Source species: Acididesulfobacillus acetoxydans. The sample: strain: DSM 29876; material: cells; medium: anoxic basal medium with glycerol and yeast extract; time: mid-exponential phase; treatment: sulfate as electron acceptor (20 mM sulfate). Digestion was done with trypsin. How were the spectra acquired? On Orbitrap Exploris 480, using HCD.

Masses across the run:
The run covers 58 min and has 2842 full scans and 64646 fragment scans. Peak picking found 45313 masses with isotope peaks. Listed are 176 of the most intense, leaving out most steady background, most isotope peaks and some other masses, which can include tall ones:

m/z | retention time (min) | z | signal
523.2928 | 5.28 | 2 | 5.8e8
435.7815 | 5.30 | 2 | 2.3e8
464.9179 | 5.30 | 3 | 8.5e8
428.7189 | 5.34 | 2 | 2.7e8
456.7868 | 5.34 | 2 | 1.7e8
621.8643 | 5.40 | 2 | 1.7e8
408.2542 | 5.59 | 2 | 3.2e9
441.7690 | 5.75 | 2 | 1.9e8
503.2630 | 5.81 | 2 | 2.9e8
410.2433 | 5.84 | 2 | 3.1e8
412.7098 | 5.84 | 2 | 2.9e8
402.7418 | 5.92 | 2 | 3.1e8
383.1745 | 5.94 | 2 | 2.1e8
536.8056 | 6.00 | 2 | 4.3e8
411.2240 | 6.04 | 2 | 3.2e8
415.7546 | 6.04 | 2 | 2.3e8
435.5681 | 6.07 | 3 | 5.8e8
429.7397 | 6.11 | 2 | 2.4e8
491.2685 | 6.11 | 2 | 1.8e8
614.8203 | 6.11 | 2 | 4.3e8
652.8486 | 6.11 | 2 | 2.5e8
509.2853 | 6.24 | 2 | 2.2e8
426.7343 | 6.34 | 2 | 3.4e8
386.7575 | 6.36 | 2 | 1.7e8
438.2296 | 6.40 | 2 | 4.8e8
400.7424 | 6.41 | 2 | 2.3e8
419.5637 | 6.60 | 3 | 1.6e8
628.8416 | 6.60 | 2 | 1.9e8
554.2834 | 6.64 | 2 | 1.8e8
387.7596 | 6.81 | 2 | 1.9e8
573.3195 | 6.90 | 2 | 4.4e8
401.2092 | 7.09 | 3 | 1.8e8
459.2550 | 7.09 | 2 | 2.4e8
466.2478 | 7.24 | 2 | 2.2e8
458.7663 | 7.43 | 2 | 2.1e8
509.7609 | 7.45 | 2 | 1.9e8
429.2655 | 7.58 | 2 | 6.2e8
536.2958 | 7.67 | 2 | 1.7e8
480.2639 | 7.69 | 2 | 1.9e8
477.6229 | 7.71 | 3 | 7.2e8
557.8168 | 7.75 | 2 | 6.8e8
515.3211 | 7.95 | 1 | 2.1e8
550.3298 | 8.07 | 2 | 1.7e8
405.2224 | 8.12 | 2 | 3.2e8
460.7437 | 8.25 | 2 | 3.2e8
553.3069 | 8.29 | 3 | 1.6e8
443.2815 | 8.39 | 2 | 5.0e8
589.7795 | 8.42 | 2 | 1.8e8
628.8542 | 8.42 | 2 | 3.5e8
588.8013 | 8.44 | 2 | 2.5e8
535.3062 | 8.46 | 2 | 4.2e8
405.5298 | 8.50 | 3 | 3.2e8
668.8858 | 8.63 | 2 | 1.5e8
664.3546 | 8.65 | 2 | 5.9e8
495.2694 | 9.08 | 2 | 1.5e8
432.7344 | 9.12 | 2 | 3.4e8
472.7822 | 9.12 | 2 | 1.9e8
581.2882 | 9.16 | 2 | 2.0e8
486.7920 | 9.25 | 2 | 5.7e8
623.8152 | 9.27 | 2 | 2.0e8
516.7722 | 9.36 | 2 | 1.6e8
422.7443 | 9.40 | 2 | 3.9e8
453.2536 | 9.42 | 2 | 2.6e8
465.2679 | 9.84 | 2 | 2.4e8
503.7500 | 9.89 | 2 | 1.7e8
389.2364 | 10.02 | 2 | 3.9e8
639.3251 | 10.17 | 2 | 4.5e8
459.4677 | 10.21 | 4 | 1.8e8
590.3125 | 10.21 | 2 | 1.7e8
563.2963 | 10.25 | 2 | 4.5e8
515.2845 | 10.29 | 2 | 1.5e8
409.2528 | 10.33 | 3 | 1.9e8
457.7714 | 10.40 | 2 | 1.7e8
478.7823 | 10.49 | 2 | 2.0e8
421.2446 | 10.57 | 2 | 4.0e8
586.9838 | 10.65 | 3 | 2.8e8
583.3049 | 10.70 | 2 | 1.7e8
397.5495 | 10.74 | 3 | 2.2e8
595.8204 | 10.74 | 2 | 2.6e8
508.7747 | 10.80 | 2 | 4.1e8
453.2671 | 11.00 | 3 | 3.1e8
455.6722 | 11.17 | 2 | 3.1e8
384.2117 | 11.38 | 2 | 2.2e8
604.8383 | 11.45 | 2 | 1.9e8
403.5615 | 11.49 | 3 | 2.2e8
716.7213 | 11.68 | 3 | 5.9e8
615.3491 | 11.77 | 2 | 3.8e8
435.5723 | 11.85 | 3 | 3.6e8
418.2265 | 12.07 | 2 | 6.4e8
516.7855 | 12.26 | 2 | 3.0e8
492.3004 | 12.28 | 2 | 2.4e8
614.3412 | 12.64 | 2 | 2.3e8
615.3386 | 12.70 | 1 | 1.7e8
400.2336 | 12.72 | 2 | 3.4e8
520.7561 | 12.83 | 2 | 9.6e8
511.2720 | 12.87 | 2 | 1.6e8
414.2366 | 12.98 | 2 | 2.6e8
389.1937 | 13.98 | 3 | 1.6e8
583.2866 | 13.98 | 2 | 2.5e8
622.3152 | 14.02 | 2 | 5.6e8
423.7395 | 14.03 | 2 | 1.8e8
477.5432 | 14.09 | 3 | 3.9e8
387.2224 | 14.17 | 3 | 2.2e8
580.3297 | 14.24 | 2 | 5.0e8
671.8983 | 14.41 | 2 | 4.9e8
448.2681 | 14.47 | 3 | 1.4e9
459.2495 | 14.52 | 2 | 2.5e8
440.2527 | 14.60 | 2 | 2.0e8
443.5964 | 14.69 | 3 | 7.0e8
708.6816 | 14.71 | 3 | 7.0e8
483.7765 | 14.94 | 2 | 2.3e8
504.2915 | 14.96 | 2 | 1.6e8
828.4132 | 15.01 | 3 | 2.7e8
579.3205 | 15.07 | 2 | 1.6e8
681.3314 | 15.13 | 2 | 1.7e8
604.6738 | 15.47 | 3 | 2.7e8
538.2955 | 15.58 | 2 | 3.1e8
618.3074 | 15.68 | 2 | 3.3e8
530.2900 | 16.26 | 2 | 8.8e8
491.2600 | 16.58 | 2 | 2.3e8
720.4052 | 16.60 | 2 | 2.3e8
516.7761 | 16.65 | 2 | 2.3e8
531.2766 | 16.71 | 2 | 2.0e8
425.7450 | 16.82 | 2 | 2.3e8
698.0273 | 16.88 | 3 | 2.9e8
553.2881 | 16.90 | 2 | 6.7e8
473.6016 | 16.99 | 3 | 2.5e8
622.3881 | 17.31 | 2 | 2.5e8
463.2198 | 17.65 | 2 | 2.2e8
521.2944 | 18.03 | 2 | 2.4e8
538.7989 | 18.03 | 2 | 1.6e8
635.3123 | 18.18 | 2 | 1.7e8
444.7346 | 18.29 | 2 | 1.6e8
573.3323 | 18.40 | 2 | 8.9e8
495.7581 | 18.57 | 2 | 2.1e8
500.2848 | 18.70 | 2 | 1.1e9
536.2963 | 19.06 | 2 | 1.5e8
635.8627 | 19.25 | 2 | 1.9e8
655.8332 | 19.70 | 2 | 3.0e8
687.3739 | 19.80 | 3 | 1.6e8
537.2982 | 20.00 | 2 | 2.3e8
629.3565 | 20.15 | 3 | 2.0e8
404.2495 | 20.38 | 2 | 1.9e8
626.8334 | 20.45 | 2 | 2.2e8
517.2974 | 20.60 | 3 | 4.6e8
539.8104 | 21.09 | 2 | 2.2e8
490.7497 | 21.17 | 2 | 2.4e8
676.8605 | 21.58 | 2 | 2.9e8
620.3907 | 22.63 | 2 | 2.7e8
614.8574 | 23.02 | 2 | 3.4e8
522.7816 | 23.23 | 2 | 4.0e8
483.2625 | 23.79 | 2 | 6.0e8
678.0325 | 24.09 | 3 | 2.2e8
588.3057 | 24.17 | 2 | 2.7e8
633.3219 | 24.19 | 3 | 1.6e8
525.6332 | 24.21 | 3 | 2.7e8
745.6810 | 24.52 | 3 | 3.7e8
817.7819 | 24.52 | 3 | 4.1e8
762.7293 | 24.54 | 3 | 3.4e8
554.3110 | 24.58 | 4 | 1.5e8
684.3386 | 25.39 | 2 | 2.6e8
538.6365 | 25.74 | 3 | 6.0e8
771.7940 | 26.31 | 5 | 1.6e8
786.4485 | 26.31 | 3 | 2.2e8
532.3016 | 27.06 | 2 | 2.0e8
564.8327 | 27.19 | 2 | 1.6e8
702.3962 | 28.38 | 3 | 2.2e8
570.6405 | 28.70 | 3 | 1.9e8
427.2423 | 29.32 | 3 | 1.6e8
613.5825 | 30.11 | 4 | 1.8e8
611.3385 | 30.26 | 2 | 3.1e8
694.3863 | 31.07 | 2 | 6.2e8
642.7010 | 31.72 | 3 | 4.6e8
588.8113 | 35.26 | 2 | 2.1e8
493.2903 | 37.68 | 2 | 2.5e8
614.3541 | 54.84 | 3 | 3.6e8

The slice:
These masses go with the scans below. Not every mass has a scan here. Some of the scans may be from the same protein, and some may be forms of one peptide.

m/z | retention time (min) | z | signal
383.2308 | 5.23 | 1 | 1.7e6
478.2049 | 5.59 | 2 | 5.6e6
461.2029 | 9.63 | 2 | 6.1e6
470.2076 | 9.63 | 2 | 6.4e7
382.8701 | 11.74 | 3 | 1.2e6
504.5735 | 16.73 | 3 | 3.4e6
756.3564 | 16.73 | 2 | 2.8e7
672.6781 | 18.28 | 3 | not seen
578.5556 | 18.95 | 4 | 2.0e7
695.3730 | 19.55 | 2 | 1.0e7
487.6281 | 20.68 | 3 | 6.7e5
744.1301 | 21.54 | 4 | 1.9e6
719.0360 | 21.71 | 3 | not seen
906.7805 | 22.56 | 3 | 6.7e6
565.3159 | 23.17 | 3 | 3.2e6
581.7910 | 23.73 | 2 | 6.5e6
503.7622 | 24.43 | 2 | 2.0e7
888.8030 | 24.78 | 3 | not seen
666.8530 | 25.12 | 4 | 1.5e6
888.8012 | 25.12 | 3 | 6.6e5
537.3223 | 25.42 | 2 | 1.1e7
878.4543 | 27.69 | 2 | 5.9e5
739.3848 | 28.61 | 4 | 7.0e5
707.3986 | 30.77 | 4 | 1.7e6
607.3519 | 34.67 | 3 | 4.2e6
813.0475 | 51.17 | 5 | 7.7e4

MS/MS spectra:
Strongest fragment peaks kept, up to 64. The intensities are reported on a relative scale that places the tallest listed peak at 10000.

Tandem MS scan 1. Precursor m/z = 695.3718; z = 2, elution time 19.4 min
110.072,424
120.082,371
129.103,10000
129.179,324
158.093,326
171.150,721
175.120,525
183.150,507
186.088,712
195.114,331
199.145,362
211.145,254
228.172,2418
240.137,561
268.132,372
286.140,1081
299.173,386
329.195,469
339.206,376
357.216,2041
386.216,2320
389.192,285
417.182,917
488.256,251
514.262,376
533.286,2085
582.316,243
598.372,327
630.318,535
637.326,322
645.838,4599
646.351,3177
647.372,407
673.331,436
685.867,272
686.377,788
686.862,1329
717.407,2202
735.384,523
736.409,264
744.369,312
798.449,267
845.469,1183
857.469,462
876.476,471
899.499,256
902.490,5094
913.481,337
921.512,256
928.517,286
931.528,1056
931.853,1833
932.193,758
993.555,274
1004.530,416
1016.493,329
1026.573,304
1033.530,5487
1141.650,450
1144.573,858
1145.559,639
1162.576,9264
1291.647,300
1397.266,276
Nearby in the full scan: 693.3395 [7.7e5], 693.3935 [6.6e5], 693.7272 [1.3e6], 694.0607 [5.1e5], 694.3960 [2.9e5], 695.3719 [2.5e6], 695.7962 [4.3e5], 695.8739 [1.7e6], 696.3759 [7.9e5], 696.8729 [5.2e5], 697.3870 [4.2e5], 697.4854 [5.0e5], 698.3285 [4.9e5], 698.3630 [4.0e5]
Proposed peptide: VKEMGQALFGPGR (prob. 0.99)
Protein: Multimeric flavodoxin WrbA (DEACI_2590, A0A8S0W8M1)
Fragment assignments: imm(F) 120.082 | y1-NH3 158.093 | y1 175.120 | internal GQ 186.088 | b2-NH3 211.145 | b2 228.172 | y3 329.195 | b3-H2O 339.206 | b3 357.216 | y4 386.216 | b4 488.256 | y5 533.286 | y12-NH3++ 637.326 | y12++ 645.838 | b6 673.331 | precursor-NH3++ 686.862 | y7 717.407 | b7 744.369 | y8 845.469 | y9 902.490 | b9 1004.530 | y10 1033.530 | y11-H2O 1144.573 | y11 1162.576

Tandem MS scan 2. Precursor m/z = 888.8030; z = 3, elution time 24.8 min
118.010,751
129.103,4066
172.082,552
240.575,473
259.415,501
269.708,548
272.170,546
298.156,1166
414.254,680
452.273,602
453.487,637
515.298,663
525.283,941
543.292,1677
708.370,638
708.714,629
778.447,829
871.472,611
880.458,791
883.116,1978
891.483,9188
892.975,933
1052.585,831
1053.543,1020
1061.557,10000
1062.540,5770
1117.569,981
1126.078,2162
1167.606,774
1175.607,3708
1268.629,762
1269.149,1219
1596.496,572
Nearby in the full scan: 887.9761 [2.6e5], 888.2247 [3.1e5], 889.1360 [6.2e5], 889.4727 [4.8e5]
Proposed peptide: KWVEPQDPEVAKAIELEENRQR (prob. 0.60)
Protein: Serine hydroxymethyltransferase (glyA, A0A8S0W6D0), if the peptide is right
Fragment assignments: b2-NH3 298.156 | b3 414.254 | a4 515.298 | b4-H2O 525.283 | b4 543.292 | precursor-NH3+++ 883.116 | y15++ 891.483 | y18++ 1061.557 | y19-NH3++ 1117.569 | y19++ 1126.078 | y20++ 1175.607 | y21++ 1268.629

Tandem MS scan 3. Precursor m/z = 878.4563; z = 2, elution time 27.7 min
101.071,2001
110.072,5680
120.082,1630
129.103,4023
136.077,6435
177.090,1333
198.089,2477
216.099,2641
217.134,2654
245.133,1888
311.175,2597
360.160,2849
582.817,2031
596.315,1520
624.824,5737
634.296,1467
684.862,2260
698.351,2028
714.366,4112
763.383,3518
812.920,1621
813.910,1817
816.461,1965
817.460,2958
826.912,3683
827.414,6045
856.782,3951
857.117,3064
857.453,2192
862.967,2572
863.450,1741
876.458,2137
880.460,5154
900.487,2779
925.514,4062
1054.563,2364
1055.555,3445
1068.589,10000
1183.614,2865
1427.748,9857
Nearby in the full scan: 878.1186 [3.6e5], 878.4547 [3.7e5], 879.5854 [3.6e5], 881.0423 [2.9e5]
Proposed peptide: NTIPFDPAGPNVTSGIR (prob. 0.90)
Protein: Serine hydroxymethyltransferase (glyA, A0A8S0W6D0)
Fragment assignments: imm(F) 120.082 | b2-H2O 198.089 | b2 216.099 | b3-H2O 311.175 | internal PFD 360.160 | y14++ 714.366 | y16-NH3++ 812.920 | y9 900.487 | y11 1068.589 | y12 1183.614 | y14 1427.748

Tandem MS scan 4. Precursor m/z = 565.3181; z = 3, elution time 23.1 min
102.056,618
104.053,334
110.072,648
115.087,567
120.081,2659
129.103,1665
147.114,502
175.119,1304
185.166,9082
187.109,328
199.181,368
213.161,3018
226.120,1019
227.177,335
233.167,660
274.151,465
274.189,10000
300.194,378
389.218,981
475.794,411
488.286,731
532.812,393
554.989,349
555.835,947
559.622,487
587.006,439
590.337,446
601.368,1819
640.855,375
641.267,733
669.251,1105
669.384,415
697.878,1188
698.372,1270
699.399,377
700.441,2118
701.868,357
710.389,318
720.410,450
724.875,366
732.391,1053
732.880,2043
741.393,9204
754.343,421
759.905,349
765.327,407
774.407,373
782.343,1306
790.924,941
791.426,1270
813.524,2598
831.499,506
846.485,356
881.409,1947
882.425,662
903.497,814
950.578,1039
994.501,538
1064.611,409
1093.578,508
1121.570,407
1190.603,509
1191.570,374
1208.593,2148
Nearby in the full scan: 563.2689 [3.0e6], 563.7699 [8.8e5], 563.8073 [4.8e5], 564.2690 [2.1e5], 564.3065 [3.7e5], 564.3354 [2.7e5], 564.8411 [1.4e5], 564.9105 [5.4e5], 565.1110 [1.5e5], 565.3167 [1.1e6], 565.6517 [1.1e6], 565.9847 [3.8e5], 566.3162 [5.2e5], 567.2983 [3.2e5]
Proposed peptide: LVSGGTDNHLVLVDVR (prob. 0.99)
Protein: Serine hydroxymethyltransferase (glyA, A0A8S0W6D0)
Fragment assignments: imm(H) 110.072 | y1 175.119 | a2 185.166 | internal VS 187.109 | b2 213.161 | y2 274.189 | b3 300.194 | y3 389.218 | y8++ 475.794 | y4 488.286 | y9++ 532.812 | y10++ 590.337 | y5 601.368 | y11++ 640.855 | y13++ 697.878 | y6 700.441 | b14-H2O++ 701.868 | y14-H2O++ 732.391 | y14-NH3++ 732.880 | y14++ 741.393 | y15++ 790.924 | y15++ 13C 791.426 | y7 813.524 | b9 881.409 | y8 950.578 | b10 994.501 | y9 1064.611 | b11 1093.578

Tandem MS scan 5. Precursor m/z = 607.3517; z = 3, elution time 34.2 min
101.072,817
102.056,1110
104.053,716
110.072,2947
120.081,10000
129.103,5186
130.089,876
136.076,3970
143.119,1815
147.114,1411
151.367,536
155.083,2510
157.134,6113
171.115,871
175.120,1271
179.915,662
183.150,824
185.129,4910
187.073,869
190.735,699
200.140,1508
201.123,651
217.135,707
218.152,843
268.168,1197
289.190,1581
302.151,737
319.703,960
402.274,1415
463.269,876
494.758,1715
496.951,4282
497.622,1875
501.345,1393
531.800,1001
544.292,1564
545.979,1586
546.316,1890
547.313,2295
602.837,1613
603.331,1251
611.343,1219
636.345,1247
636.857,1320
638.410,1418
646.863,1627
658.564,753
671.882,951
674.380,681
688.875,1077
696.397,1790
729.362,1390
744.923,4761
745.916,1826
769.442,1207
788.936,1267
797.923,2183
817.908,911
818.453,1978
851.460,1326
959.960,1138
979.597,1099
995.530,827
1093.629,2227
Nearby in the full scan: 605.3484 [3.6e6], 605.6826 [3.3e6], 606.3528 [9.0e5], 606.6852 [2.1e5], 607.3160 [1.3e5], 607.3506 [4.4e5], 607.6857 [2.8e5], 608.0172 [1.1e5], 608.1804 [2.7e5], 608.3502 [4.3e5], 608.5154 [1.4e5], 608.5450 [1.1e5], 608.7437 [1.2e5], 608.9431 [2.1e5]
Proposed peptide: AIFPGIQGGPLMHVIAAK (prob. 0.99)
Protein: Serine hydroxymethyltransferase (glyA, A0A8S0W6D0)
Fragment assignments: imm(Q) 101.072 | imm(M) 104.053 | imm(H) 110.072 | imm(F) 120.081 | y1-H2O 129.103 | y1-NH3 130.089 | internal GI-CO 143.119 | y1 147.114 | internal PG 155.083 | a2 157.134 | internal GI 171.115 | b2 185.129 | y2-H2O 200.140 | y2-NH3 201.123 | y2 218.152 | internal PGI 268.168 | y3 289.190 | internal FPG 302.151 | y6++ 319.703 | y4 402.274 | y15+++ 496.951 | y5 501.345 | y16+++ 545.979 | y16+++ 13C 546.316 | y11++ 547.313 | y12-NH3++ 602.837 | y12++ 611.343 | y6 638.410 | y14++ 696.397 | y15++ 744.923 | y7 769.442 | y16++ 818.453 | y11 1093.629

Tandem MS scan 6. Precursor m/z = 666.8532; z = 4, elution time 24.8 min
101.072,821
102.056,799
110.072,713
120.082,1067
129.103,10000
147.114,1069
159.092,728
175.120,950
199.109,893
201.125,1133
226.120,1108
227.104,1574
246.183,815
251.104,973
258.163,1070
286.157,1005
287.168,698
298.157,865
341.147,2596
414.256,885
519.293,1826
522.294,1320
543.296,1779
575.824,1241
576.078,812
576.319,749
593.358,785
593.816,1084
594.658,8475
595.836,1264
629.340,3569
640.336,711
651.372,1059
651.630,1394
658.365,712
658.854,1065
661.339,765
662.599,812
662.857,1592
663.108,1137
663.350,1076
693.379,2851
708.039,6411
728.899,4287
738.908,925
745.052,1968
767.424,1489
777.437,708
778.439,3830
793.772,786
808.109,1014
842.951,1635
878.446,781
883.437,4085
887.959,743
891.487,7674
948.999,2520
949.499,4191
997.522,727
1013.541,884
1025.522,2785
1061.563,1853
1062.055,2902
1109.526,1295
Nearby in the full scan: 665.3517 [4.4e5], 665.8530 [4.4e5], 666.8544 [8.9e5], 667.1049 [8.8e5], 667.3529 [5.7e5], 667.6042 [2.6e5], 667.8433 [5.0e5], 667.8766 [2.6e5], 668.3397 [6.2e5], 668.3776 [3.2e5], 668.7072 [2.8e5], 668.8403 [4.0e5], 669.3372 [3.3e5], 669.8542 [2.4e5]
Proposed peptide: KWVEPQDPEVAKAIELEENRQR (prob. 0.99)
Protein: Serine hydroxymethyltransferase (glyA, A0A8S0W6D0)
Fragment assignments: imm(Q) 101.072 | imm(E) 102.056 | imm(W) 159.092 | y1 175.120 | internal EP-CO 199.109 | internal PQ 226.120 | internal EP 227.104 | y2-NH3 286.157 | y4++ 287.168 | b2-NH3 298.157 | internal PQD 341.147 | b3 414.256 | y13+++ 519.293 | b4 543.296 | y9++ 593.816 | y15+++ 594.658 | y10++ 629.340 | b5 640.336 | precursor-NH3++++ 662.599 | y11++ 693.379 | y18+++ 708.039 | y12++ 728.899 | y13++ 778.439 | y14++ 842.951 | b7 883.437 | y15++ 891.487 | y16++ 948.999 | y16++ 13C 949.499 | y18++ 1061.563 | b9 1109.526

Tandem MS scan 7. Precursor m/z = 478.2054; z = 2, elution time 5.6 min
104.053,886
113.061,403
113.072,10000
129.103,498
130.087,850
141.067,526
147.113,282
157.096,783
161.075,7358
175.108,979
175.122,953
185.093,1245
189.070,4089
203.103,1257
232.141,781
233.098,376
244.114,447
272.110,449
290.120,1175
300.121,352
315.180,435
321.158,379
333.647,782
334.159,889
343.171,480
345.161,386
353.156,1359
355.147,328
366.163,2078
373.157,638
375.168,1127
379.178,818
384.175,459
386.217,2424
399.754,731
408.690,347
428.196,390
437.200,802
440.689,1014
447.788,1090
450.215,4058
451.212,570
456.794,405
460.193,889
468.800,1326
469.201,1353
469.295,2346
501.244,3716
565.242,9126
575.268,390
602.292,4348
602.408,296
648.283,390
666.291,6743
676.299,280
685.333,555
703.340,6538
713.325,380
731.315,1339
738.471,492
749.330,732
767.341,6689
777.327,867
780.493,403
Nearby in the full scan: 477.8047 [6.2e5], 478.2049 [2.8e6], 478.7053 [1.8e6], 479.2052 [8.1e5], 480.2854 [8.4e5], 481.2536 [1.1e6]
Proposed peptide: GMTTDAM(ox)GR (prob. 0.99)
Protein: Serine hydroxymethyltransferase (glyA, A0A8S0W6D0)
Fragment assignments: imm(M) 104.053 | a2 161.075 | internal TT-CO 175.108 | y1 175.122 | internal TT-H2O 185.093 | b2 189.070 | internal TT 203.103 | y2 232.141 | internal MT 233.098 | b3-H2O 272.110 | b3 290.120 | y3-CH4SO 315.180 | y6++ 333.647 | b4-H2O 373.157 | y7-H2O++ 375.168 | y3 379.178 | y7++ 384.175 | y4-CH4SO 386.217 | y8-H2O++ 440.689 | y4 450.215 | precursor-H2O++ 469.201 | y5-CH4SO 501.244 | y5 565.242 | y6-CH4SO 602.292 | y6-H2O 648.283 | y6 666.291 | y7-CH4SO 703.340 | y7-H2O 749.330 | y7 767.341

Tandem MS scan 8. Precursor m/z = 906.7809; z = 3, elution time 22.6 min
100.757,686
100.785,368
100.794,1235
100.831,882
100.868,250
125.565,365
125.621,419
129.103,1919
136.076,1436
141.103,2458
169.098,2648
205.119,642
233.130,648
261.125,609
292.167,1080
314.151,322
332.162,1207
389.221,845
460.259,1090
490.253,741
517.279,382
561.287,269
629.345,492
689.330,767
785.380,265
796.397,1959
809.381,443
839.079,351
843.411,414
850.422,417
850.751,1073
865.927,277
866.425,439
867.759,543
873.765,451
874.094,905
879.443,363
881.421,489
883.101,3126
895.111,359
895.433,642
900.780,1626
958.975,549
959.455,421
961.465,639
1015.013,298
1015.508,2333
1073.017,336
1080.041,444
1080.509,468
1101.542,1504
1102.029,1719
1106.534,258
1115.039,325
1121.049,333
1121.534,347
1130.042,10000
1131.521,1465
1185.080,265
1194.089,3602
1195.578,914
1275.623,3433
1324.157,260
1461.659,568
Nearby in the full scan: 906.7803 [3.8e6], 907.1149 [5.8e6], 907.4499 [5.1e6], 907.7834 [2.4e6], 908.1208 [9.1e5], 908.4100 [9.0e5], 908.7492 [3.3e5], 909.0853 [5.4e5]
Proposed peptide: APYKGGDLWLRPGSGSDRDEAPSTSV (prob. 0.99)
Protein: Multimeric flavodoxin WrbA (DEACI_2590, A0A8S0W8M1)
Fragment assignments: imm(Y) 136.076 | a2 141.103 | b2 169.098 | y2 205.119 | internal PY-CO 233.130 | internal PY 261.125 | internal YK 292.167 | b3-H2O 314.151 | b3 332.162 | internal PYK 389.221 | b4 460.259 | y5 490.253 | b5 517.279 | y6 561.287 | b11++ 629.345 | b7 689.330 | b8-NH3 785.380 | y23+++ 796.397 | y16++ 809.381 | y24+++ 850.751 | y17++ 865.927 | y17++ 13C 866.425 | b17++ 879.443 | y25+++ 883.101 | precursor-H2O+++ 900.780 | y18++ 958.975 | y9 961.465 | b19++ 1015.013 | y19++ 1015.508 | y20++ 1073.017 | y21++ 1101.542 | b21-NH3++ 1106.534 | b21++ 1115.039 | y22-H2O++ 1121.049 | y22-NH3++ 1121.534 | y22++ 1130.042 | y23-H2O++ 1185.080 | y23++ 1194.089 | y24++ 1275.623 | y25++ 1324.157 | y15 1461.659

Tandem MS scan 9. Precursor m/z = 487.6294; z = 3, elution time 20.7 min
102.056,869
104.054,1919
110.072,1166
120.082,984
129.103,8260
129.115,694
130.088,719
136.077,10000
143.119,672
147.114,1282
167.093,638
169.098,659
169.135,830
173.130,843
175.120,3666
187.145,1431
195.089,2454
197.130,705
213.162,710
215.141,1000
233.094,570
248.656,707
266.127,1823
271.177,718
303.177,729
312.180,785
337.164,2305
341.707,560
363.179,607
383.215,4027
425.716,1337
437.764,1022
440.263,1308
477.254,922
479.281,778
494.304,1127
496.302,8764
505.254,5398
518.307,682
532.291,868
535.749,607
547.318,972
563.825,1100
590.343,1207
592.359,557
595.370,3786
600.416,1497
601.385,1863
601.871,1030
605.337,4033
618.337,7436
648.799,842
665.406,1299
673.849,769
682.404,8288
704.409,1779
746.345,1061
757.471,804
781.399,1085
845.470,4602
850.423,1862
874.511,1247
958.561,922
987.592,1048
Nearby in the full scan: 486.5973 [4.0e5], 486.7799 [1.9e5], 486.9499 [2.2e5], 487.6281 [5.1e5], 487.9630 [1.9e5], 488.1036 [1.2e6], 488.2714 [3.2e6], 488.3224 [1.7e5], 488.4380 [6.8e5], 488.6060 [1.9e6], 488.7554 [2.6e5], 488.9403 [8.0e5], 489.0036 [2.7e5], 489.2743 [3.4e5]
Proposed peptide: MKTILGLVSSQRK (prob. 0.90)
Protein: Multimeric flavodoxin WrbA (DEACI_2590, A0A8S0W8M1)
Fragment assignments: imm(M) 104.054 | y1-H2O 129.103 | imm(R) 129.115 | y1-NH3 130.088 | y1 147.114 | y5++ 303.177 | y8++ 437.764 | y9++ 494.304 | y4 518.307 | y11-H2O++ 592.359 | y5 605.337 | y12++ 665.406 | y6 704.409 | b7 757.471 | y8 874.511 | y9 987.592
Likely co-fragmented peptide: GHAAPALYSVLAHR, charge 3, m/z 488.27; its peaks: y1 175.120 | b2 195.089 | b3 266.127 | y2 312.180 | b4 337.164 | y3 383.215 | y4 496.302 | b6 505.254 | y5 595.370 | b7 618.337 | y6 682.404 | b8 781.399 | y7 845.470

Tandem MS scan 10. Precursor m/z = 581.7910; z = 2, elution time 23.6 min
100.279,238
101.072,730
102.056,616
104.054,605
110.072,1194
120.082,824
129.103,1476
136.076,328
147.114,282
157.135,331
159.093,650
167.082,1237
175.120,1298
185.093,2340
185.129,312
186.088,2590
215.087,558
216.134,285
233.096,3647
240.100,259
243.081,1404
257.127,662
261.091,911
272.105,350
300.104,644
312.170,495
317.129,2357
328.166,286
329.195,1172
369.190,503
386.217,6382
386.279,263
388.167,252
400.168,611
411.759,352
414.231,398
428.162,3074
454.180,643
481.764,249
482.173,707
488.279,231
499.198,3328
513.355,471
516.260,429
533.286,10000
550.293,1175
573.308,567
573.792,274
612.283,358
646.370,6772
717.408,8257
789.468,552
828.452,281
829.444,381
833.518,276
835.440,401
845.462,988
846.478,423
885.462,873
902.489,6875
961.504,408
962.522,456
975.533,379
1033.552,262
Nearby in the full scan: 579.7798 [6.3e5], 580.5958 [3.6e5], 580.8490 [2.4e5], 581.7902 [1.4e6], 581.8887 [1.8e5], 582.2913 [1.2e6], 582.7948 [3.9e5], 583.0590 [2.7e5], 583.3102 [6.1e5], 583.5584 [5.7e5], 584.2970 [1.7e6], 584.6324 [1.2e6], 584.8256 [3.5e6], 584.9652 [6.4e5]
Compared with scan 1, the neutral mass is about 227.16 Da lighter. Shared peaks include that scan's y1, y3, y4, y5, y7, y8 and y9. Shifted by that mass: that scan's b4 to 261.091 (b2 here).
Proposed peptide: EMGQALFGPGR (prob. 0.99)
Protein: Multimeric flavodoxin WrbA (DEACI_2590, A0A8S0W8M1)
Fragment assignments: imm(Q) 101.072 | a1 102.056 | imm(M) 104.054 | imm(F) 120.082 | internal AL-CO 157.135 | y1 175.120 | internal AL 185.129 | internal GQ 186.088 | a2 233.096 | b2-H2O 243.081 | internal GQA 257.127 | b2 261.091 | b3-H2O 300.104 | y3-NH3 312.170 | internal MGQ 317.129 | y3 329.195 | y4-NH3 369.190 | y4 386.217 | internal MGQA 388.167 | b4-H2O 428.162 | b5-H2O 499.198 | y5-NH3 516.260 | y5 533.286 | b6-H2O 612.283 | y6 646.370 | y7 717.408 | y8 845.462 | y9-NH3 885.462 | y9 902.489

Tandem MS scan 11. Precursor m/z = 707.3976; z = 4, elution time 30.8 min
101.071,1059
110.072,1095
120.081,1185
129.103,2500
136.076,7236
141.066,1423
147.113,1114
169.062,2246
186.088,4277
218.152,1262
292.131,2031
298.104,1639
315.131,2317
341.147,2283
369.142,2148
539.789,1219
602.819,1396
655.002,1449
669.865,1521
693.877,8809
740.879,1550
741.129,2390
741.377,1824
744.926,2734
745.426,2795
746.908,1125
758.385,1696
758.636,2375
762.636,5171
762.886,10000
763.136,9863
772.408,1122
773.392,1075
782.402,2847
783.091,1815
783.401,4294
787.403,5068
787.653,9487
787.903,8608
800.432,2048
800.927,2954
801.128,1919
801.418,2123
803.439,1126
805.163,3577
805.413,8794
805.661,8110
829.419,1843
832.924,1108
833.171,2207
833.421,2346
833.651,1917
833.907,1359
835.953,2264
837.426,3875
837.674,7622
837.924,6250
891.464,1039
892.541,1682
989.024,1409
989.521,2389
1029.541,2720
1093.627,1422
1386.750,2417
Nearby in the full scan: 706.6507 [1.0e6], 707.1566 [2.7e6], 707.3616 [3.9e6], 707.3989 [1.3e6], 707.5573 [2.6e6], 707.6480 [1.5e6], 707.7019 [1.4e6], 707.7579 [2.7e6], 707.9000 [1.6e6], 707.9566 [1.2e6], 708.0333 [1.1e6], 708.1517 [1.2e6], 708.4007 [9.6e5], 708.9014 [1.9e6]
Relative to scan 5, the neutral mass is about 1006.53 Da heavier. Shared peaks include that scan's y1, y2, y11 and y15++.
Proposed peptide: ADHAQKIDKAIFPGIQGGPLMHVIAAK (prob. 0.90)
Protein: Serine hydroxymethyltransferase (glyA, A0A8S0W6D0)
Fragment assignments: imm(Q) 101.071 | imm(H) 110.072 | imm(F) 120.081 | y1-H2O 129.103 | y1 147.113 | b2-H2O 169.062 | y2 218.152 | b10++ 539.789 | b12++ 669.865 | y15++ 744.926 | y15++ 13C 745.426 | b14++ 746.908 | b15++ 803.439 | b9-H2O 989.521 | y11 1093.627

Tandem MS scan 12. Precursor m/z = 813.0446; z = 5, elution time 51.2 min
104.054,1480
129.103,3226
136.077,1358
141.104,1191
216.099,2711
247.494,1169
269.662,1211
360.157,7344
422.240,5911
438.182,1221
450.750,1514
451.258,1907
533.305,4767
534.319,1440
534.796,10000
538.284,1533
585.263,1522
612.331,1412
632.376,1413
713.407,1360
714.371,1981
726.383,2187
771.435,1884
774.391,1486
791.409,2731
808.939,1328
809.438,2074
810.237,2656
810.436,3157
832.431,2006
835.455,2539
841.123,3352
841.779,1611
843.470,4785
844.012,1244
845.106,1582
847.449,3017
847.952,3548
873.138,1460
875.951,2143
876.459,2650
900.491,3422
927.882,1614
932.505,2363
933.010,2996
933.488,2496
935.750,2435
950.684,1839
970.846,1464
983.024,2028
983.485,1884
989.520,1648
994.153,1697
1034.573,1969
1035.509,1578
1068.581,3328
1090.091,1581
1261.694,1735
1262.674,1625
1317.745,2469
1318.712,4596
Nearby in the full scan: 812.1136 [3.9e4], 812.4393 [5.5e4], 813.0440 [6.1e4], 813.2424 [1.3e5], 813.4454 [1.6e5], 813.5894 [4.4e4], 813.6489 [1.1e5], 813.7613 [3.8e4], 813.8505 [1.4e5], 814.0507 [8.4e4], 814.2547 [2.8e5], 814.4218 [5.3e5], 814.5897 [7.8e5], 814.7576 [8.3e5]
Relative to scan 3, the neutral mass is about 2305.29 Da heavier. The peaks in common include that scan's y9, y11 and y14++.
Proposed peptide: SKGLSGKDAEHILDEIGITVNKNTIPFDPAGPNVTSGIR (prob. 0.90)
Protein: Serine hydroxymethyltransferase (glyA, A0A8S0W6D0)
Fragment assignments: internal NT 216.099 | internal PFD 360.157 | y8++ 422.240 | y9++ 450.750 | y5 533.305 | y11++ 534.796 | b12++ 612.331 | y6 632.376 | y14++ 714.371 | b14++ 726.383 | precursor-H2O^5 809.438 | b24+++ 841.123 | y8 843.470 | b16++ 847.449 | b16++ 13C 847.952 | b17++ 875.951 | b17++ 13C 876.459 | y9 900.491 | b18++ 932.505 | b18++ 13C 933.010 | y18-H2O++ 933.488 | b19++ 983.024 | y11 1068.581 | b13-H2O 1318.712

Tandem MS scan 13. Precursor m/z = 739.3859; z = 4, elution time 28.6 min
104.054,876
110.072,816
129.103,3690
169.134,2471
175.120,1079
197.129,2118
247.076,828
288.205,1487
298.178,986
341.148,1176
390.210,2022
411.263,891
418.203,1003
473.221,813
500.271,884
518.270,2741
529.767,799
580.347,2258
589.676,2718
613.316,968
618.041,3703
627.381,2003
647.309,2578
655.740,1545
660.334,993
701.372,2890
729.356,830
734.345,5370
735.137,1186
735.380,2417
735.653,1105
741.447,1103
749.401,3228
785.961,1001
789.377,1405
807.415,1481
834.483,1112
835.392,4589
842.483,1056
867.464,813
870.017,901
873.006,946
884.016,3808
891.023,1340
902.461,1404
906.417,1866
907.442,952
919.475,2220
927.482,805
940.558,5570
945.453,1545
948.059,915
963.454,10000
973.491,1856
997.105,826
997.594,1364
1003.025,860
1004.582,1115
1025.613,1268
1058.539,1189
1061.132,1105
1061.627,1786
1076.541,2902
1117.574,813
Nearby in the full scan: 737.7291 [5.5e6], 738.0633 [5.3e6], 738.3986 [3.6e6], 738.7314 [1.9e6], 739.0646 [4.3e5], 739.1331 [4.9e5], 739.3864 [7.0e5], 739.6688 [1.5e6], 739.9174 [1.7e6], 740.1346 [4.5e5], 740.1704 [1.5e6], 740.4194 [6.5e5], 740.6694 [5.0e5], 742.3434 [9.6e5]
Proposed peptide: MDSIKKWVEPQDPEVAKAIELEENR (prob. 0.90)
Protein: Serine hydroxymethyltransferase (glyA, A0A8S0W6D0)
Fragment assignments: imm(M) 104.054 | y1 175.120 | b2 247.076 | y3 418.203 | y16+++ 613.316 | y5 660.334 | b12++ 729.356 | y13++ 749.401 | y6 789.377 | y7 902.461 | y16++ 919.475 | y8 973.491 | b9 1117.574
Likely co-fragmented peptide: PVTLVKERFPSKVGEVILGATSEQGGTR, charge 4, m/z 739.67; its peaks: b2 197.129 | b3 298.178 | y4 390.210 | b4 411.263 | y5 518.270 | y6 647.309 | y7 734.345 | y8 835.392 | y10 963.454 | y11 1076.541

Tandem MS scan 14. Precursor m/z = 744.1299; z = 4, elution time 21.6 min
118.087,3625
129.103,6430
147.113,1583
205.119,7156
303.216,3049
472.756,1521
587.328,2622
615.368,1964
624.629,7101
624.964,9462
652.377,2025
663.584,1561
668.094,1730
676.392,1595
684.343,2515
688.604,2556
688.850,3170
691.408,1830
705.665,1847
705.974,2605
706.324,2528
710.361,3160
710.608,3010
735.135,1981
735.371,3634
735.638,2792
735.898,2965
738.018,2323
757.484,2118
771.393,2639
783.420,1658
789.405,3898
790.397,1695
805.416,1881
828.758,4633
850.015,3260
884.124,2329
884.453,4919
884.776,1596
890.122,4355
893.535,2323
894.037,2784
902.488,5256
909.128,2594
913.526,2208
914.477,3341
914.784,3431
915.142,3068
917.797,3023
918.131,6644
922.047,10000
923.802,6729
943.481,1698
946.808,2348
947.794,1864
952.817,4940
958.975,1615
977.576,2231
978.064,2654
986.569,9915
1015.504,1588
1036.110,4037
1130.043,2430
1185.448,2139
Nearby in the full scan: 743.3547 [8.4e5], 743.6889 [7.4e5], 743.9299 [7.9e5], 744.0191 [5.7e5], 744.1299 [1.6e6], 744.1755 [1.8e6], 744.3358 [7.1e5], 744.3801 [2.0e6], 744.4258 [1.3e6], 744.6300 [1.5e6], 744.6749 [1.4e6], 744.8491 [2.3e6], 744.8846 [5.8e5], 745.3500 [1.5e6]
Against scan 8, the neutral mass is about 255.17 Da heavier. Shared peaks include scan 8's y2, y18++, y19++ and y22++. Shifted by that mass: that scan's b3 to 587.328 (b5 here).
Proposed peptide: VRAPYKGGDLWLRPGSGSDRDEAPSTSV (prob. 0.90)
Protein: Multimeric flavodoxin WrbA (DEACI_2590, A0A8S0W8M1)
Fragment assignments: y1 118.087 | y2 205.119 | b9++ 472.756 | b5 587.328 | b23+++ 828.758 | b25+++ 890.122 | b26+++ 923.802 | b27+++ 952.817 | y18++ 958.975 | y19++ 1015.504 | y22++ 1130.043

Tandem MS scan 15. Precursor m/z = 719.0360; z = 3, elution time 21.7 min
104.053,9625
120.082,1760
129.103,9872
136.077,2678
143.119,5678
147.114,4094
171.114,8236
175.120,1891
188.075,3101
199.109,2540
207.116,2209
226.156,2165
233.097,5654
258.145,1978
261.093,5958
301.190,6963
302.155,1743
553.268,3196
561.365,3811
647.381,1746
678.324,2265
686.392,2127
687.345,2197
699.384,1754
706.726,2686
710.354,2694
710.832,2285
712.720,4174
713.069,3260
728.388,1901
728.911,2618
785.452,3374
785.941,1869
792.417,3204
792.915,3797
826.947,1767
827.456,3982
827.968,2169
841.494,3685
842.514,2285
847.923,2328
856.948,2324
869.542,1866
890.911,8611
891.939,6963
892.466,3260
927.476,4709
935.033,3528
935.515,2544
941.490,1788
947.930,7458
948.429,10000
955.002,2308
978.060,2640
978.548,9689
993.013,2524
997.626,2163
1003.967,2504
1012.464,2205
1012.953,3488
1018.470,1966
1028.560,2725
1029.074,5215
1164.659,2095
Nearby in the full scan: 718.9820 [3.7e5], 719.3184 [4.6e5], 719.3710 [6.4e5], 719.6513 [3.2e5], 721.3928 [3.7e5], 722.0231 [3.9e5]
Proposed peptide: AVMAAQGSVLTNKYAEGYPGK (prob. 0.90)
Protein: Serine hydroxymethyltransferase (glyA, A0A8S0W6D0)
Fragment assignments: imm(M) 104.053 | y1-H2O 129.103 | imm(Y) 136.077 | a2 143.119 | y1 147.114 | b2 171.114 | y3 301.190 | b3 302.155 | y15++ 792.417 | y15++ 13C 792.915 | y16-NH3++ 847.923 | y18++ 927.476 | y19++ 993.013

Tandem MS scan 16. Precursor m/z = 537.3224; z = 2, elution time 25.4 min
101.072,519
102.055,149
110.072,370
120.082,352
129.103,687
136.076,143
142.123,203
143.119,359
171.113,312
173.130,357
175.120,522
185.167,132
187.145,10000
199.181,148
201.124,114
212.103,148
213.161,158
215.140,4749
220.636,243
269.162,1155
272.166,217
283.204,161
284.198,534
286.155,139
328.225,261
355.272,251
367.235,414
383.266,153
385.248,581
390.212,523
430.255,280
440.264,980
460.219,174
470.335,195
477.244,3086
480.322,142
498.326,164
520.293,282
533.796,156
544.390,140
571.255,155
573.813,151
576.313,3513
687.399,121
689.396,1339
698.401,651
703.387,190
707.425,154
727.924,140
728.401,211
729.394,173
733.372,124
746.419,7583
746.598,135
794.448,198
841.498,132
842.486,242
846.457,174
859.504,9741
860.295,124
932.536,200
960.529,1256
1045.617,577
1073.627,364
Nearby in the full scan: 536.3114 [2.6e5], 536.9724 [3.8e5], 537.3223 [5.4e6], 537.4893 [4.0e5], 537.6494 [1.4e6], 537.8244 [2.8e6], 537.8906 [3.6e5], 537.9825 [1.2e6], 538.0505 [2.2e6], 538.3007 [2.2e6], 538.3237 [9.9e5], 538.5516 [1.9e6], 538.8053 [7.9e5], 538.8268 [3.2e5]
Proposed peptide: TILGLVSSQR (prob. 0.99)
Protein: Multimeric flavodoxin WrbA (DEACI_2590, A0A8S0W8M1)
Fragment assignments: imm(Q) 101.072 | internal LG-CO 143.119 | internal LG 171.113 | y1 175.120 | internal LV-CO 185.167 | a2 187.145 | internal LV 213.161 | b2 215.140 | internal ILG 284.198 | y2-NH3 286.155 | b3 328.225 | b4-H2O 367.235 | internal LGLV 383.266 | b4 385.248 | y3 390.212 | y8++ 430.255 | y4-NH3 460.219 | a5 470.335 | y4 477.244 | b5-H2O 480.322 | b5 498.326 | y5 576.313 | y6 689.396 | y7-NH3 729.394 | y7 746.419 | y8-H2O 841.498 | y8 859.504
Likely co-fragmented peptide: TLGRFQLSGIPPAPR, charge 3, m/z 537.31; its peaks: y4 440.264 | b6 703.387 | y7 707.425 | b9 960.529

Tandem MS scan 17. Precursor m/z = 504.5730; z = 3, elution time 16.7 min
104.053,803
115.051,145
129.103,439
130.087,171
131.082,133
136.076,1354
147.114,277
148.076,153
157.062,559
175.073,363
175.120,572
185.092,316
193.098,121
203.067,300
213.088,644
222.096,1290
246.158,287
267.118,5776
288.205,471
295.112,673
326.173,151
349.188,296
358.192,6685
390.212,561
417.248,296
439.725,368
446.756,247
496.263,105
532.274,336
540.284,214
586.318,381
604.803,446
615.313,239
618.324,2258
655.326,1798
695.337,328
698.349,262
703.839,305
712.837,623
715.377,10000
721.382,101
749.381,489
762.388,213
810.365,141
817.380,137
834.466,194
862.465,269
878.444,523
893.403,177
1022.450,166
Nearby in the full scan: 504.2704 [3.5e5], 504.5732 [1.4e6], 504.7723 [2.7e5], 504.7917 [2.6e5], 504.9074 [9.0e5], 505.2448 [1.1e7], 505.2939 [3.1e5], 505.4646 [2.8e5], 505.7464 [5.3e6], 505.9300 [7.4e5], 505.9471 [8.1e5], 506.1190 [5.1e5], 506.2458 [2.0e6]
Proposed peptide: SDTERIDYDEIR (prob. 0.99)
Protein: Serine hydroxymethyltransferase (glyA, A0A8S0W6D0)
Fragment assignments: imm(Y) 136.076 | a2 175.073 | y1 175.120 | b2 203.067 | y2 288.205 | y3 417.248 | y4 532.274 | y8++ 540.284 | y9++ 604.803 | y10++ 655.326 | y5 695.337 | y11-H2O++ 703.839 | y11++ 712.837 | y6 810.365 | b7 817.380
Likely co-fragmented peptide: MYPDLSQR, charge 2, m/z 505.24; its peaks: b2 295.112 | y3 390.212 | y5 618.324 | y6 715.377 | y7 878.444

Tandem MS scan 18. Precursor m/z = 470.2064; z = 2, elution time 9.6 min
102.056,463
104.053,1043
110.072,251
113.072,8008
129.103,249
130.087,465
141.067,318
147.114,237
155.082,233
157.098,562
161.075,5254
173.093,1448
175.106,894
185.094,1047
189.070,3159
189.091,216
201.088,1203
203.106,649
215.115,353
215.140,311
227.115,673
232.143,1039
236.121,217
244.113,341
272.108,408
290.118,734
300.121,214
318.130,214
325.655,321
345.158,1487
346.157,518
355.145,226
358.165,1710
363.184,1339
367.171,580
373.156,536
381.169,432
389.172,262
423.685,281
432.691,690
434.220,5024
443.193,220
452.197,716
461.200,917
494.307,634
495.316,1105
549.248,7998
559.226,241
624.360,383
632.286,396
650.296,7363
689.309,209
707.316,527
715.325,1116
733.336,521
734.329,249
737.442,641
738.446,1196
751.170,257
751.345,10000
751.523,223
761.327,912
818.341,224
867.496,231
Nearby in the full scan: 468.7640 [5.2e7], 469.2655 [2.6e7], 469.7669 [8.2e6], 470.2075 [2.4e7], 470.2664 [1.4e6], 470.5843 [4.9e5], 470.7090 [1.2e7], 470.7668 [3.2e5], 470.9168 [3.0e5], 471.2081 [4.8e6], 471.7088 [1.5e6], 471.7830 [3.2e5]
Compared with scan 7, the neutral mass is about 16.00 Da lighter. Recurring here: scan 7's b2, b3 and y2. Shifted by that mass, divided by the ion's charge: scan 7's y3 to 363.184, y4 to 434.220, y5 to 549.248, y6 to 650.296, y6++ to 325.655.
Proposed peptide: GMTTDAMGR (prob. 0.99)
Protein: Serine hydroxymethyltransferase (glyA, A0A8S0W6D0)
Fragment assignments: imm(M) 104.053 | a2 161.075 | internal TT-H2O 185.094 | b2 189.070 | internal TT 203.106 | y2-NH3 215.115 | y2 232.143 | b3-H2O 272.108 | b3 290.118 | internal TTD-H2O 300.121 | internal TTD 318.130 | y6++ 325.655 | y3-NH3 346.157 | y3 363.184 | y7-H2O++ 367.171 | b4-H2O 373.156 | internal TTDA 389.172 | y8-H2O++ 432.691 | y4 434.220 | precursor-H2O++ 461.200 | y5 549.248 | b6-H2O 559.226 | y6-H2O 632.286 | y6 650.296 | y7-H2O 733.336 | y7 751.345

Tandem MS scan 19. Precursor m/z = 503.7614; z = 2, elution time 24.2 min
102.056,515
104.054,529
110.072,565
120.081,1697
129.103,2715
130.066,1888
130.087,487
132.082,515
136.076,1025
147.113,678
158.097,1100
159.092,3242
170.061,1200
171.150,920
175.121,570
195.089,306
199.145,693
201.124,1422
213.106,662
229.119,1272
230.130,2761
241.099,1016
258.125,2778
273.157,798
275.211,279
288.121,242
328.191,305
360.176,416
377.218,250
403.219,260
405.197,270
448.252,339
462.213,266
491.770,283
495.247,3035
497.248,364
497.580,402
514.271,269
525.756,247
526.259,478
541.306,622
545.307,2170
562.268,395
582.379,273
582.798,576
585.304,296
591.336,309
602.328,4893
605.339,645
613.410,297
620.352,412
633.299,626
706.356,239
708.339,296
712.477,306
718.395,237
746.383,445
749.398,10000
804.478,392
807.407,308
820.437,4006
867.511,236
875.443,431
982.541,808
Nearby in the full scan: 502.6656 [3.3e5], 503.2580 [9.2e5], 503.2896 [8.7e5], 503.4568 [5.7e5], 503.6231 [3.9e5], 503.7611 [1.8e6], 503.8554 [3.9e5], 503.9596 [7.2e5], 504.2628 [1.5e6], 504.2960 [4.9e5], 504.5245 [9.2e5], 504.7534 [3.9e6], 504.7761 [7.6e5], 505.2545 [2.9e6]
Proposed peptide: WAFGPATTR (prob. 0.99)
Protein: Multimeric flavodoxin WrbA (DEACI_2590, A0A8S0W8M1)
Fragment assignments: imm(F) 120.081 | imm(W) 159.092 | y1 175.121 | a2 230.130 | b2 258.125 | y5++ 273.157 | y3 377.218 | b3 405.197 | y4 448.252 | b4 462.213 | precursor-NH3++ 495.247 | y5 545.307 | y6-NH3 585.304 | y6 602.328 | y7 749.398 | y8 820.437
Likely co-fragmented peptide: VEVVVDDGIAHVKK, charge 3, m/z 503.29; its peaks: y1 147.113 | b2 229.119 | y2 275.211 | b3 328.191 | y5 582.379 | y8 867.511 | y9 982.541

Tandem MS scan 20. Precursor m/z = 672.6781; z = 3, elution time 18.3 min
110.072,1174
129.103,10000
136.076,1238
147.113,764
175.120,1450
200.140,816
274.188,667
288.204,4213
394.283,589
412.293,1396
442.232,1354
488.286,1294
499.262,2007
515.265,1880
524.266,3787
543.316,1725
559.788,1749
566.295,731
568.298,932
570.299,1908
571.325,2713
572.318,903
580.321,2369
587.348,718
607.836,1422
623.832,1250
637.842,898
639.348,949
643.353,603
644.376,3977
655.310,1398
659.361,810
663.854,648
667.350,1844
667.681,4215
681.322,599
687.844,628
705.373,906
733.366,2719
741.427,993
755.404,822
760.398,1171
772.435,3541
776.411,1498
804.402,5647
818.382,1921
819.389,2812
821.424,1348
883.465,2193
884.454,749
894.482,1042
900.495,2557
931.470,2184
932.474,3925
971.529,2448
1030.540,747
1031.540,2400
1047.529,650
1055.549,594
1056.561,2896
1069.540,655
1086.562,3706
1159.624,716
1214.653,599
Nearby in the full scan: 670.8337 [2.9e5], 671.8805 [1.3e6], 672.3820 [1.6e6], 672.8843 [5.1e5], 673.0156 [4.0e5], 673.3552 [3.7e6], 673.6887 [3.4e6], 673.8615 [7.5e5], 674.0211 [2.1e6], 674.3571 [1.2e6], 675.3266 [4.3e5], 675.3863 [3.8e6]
Proposed peptide: M(ox)DSIKKWVEPQDPEVAK (prob. 0.60)
Protein: Serine hydroxymethyltransferase (glyA, A0A8S0W6D0), if the peptide is right
Fragment assignments: y1-H2O 129.103 | y1 147.113 | y2-H2O 200.140 | y8++ 442.232 | y5 543.316 | y8 883.465
Likely co-fragmented peptide: RVGADAYAKDAQQGVELAR, charge 3, m/z 673.35; its peaks: y1 175.120 | y4 488.286 | b5 499.262 | b6 570.299 | y5 587.348 | y6 644.376 | b7 733.366 | y7 772.435 | b8 804.402 | y8 900.495 | y9 971.529 | b10 1047.529 | y11 1214.653

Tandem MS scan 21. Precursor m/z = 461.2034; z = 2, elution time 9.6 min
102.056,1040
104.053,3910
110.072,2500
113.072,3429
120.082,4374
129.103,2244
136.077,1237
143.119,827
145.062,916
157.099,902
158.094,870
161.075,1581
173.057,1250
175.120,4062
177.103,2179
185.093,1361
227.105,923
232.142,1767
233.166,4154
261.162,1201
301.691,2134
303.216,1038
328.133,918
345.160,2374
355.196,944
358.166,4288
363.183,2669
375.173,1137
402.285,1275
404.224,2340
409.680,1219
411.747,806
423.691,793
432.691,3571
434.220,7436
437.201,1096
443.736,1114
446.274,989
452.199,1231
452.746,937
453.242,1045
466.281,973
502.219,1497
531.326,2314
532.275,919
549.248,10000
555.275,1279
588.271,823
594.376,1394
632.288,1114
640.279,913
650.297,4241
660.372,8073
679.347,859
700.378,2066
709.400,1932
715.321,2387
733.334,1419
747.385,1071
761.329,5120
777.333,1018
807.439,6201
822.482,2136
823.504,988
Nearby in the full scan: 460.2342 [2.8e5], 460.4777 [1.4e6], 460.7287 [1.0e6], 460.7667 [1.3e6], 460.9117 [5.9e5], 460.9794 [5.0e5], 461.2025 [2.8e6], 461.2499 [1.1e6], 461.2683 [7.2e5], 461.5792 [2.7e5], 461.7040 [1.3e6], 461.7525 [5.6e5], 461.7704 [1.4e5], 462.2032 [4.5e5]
Relative to scan 18, this peptide measures about 18.01 Da lighter. Shared peaks include that scan's y2, y3, y4, y5 and y6. Moved by the same mass: that scan's y7 to 733.334.
Proposed peptide: GMT(-h2o)TDAMGR (prob. 0.85)
Protein: Serine hydroxymethyltransferase (glyA, A0A8S0W6D0)
Fragment assignments: imm(M) 104.053 | y1-NH3 158.094 | a2 161.075 | y1 175.120 | y2 232.142 | y7-H2O++ 358.166 | y3 363.183 | y8-H2O++ 423.691 | y8++ 432.691 | y4 434.220 | precursor-H2O++ 452.199 | y5 549.248 | y6-H2O 632.288 | y6 650.297 | y7-H2O 715.321 | y7 733.334

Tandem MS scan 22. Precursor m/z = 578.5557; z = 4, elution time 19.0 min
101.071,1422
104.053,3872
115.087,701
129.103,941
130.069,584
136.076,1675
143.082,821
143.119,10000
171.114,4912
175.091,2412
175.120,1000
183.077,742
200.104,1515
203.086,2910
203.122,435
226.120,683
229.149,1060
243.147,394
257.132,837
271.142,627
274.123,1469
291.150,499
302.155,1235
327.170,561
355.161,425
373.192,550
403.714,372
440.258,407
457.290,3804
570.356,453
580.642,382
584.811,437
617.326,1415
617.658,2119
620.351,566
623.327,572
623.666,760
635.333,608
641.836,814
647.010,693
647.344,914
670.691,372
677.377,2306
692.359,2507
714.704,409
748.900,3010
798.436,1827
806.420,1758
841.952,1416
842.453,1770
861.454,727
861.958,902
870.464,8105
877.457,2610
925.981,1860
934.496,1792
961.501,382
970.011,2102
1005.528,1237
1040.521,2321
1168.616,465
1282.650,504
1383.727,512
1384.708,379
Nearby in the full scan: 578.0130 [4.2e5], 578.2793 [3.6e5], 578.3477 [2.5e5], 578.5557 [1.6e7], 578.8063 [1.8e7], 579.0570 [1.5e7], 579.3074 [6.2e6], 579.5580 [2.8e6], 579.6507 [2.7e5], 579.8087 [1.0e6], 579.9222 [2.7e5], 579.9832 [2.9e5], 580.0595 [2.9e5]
Relative to scan 15, the neutral mass is about 156.11 Da heavier. Recurring here: scan 15's b2 and b3. Moved by the same mass, divided by the ion's charge: scan 15's y3 to 457.290 (y4 here), y15++ to 870.464 (y16++ here), y18++ to 1005.528 (y19++ here).
Proposed peptide: AVMAAQGSVLTNKYAEGYPGKR (prob. 0.99)
Protein: Serine hydroxymethyltransferase (glyA, A0A8S0W6D0)
Fragment assignments: imm(Q) 101.071 | imm(M) 104.053 | internal AA-CO 115.087 | imm(Y) 136.076 | internal AA 143.082 | a2 143.119 | b2 171.114 | internal MA-CO 175.091 | y1 175.120 | internal AQ 200.104 | internal MA 203.086 | y4++ 229.149 | internal NK 243.147 | internal AAQ 271.142 | internal MAA 274.123 | b3 302.155 | b4 373.192 | y7++ 403.714 | y4 457.290 | y16+++ 580.642 | y10++ 584.811 | y5 620.351 | y17+++ 623.327 | y17+++ 13C 623.666 | y11++ 641.836 | y18+++ 647.010 | y18+++ 13C 647.344 | y19+++ 670.691 | y6 677.377 | y12++ 692.359 | y13++ 748.900 | y14++ 798.436 | y7 806.420 | y15++ 841.952 | y15++ 13C 842.453 | y16-H2O++ 861.454 | y16-H2O++ 13C 861.958 | y16++ 870.464 | y8 877.457 | y17-NH3++ 925.981 | y17++ 934.496 | y18-NH3++ 961.501 | y18++ 970.011 | y19++ 1005.528 | y9 1040.521 | y10 1168.616 | y11 1282.650

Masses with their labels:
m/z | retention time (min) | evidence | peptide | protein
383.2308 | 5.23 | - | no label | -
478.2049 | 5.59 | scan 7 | GMTTDAM(ox)GR | glyA
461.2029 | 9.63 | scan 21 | GMT(-h2o)TDAMGR | glyA
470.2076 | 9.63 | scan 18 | GMTTDAMGR | glyA
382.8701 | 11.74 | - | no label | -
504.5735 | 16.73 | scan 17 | SDTERIDYDEIR | glyA
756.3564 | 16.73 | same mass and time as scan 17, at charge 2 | SDTERIDYDEIR | glyA
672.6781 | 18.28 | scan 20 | M(ox)DSIKKWVEPQDPEVAK (uncertain) | glyA, if the peptide is right
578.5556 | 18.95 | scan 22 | AVMAAQGSVLTNKYAEGYPGKR | glyA
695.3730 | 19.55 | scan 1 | VKEMGQALFGPGR | Multimeric flavodoxin WrbA (A0A8S0W8M1)
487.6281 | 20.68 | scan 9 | MKTILGLVSSQRK | Multimeric flavodoxin WrbA (A0A8S0W8M1)
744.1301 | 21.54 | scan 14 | VRAPYKGGDLWLRPGSGSDRDEAPSTSV | Multimeric flavodoxin WrbA (A0A8S0W8M1)
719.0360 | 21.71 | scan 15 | AVMAAQGSVLTNKYAEGYPGK | glyA
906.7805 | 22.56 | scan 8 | APYKGGDLWLRPGSGSDRDEAPSTSV | Multimeric flavodoxin WrbA (A0A8S0W8M1)
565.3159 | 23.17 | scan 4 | LVSGGTDNHLVLVDVR | glyA
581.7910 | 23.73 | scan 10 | EMGQALFGPGR | Multimeric flavodoxin WrbA (A0A8S0W8M1)
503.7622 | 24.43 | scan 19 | WAFGPATTR | Multimeric flavodoxin WrbA (A0A8S0W8M1)
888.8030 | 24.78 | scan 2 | KWVEPQDPEVAKAIELEENRQR (uncertain) | glyA, if the peptide is right
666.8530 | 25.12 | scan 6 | KWVEPQDPEVAKAIELEENRQR | glyA
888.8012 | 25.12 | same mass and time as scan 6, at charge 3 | KWVEPQDPEVAKAIELEENRQR | glyA
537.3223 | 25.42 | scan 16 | TILGLVSSQR | Multimeric flavodoxin WrbA (A0A8S0W8M1)
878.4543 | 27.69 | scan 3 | NTIPFDPAGPNVTSGIR | glyA
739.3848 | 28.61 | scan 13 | MDSIKKWVEPQDPEVAKAIELEENR | glyA
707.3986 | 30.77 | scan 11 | ADHAQKIDKAIFPGIQGGPLMHVIAAK | glyA
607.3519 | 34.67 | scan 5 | AIFPGIQGGPLMHVIAAK | glyA
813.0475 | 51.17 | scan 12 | SKGLSGKDAEHILDEIGITVNKNTIPFDPAGPNVTSGIR | glyA

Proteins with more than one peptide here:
- Scans 1, 8, 9, 10, 14, 16 and 19: 7 peptides of Multimeric flavodoxin WrbA (DEACI_2590, A0A8S0W8M1). These scans cover residues 1-13, 170-182, 225-233 and 264-291 of its 291 residues.
- Scans 3, 4, 5, 6, 7, 11, 12, 13, 15, 17, 18, 21 and 22: 11 peptides of Serine hydroxymethyltransferase (glyA, A0A8S0W6D0). These scans cover residues 1-27, 42-63, 149-160, 244-270, 307-361 and 371-379 of its 418 residues. Scans 2 and 20 may belong here too.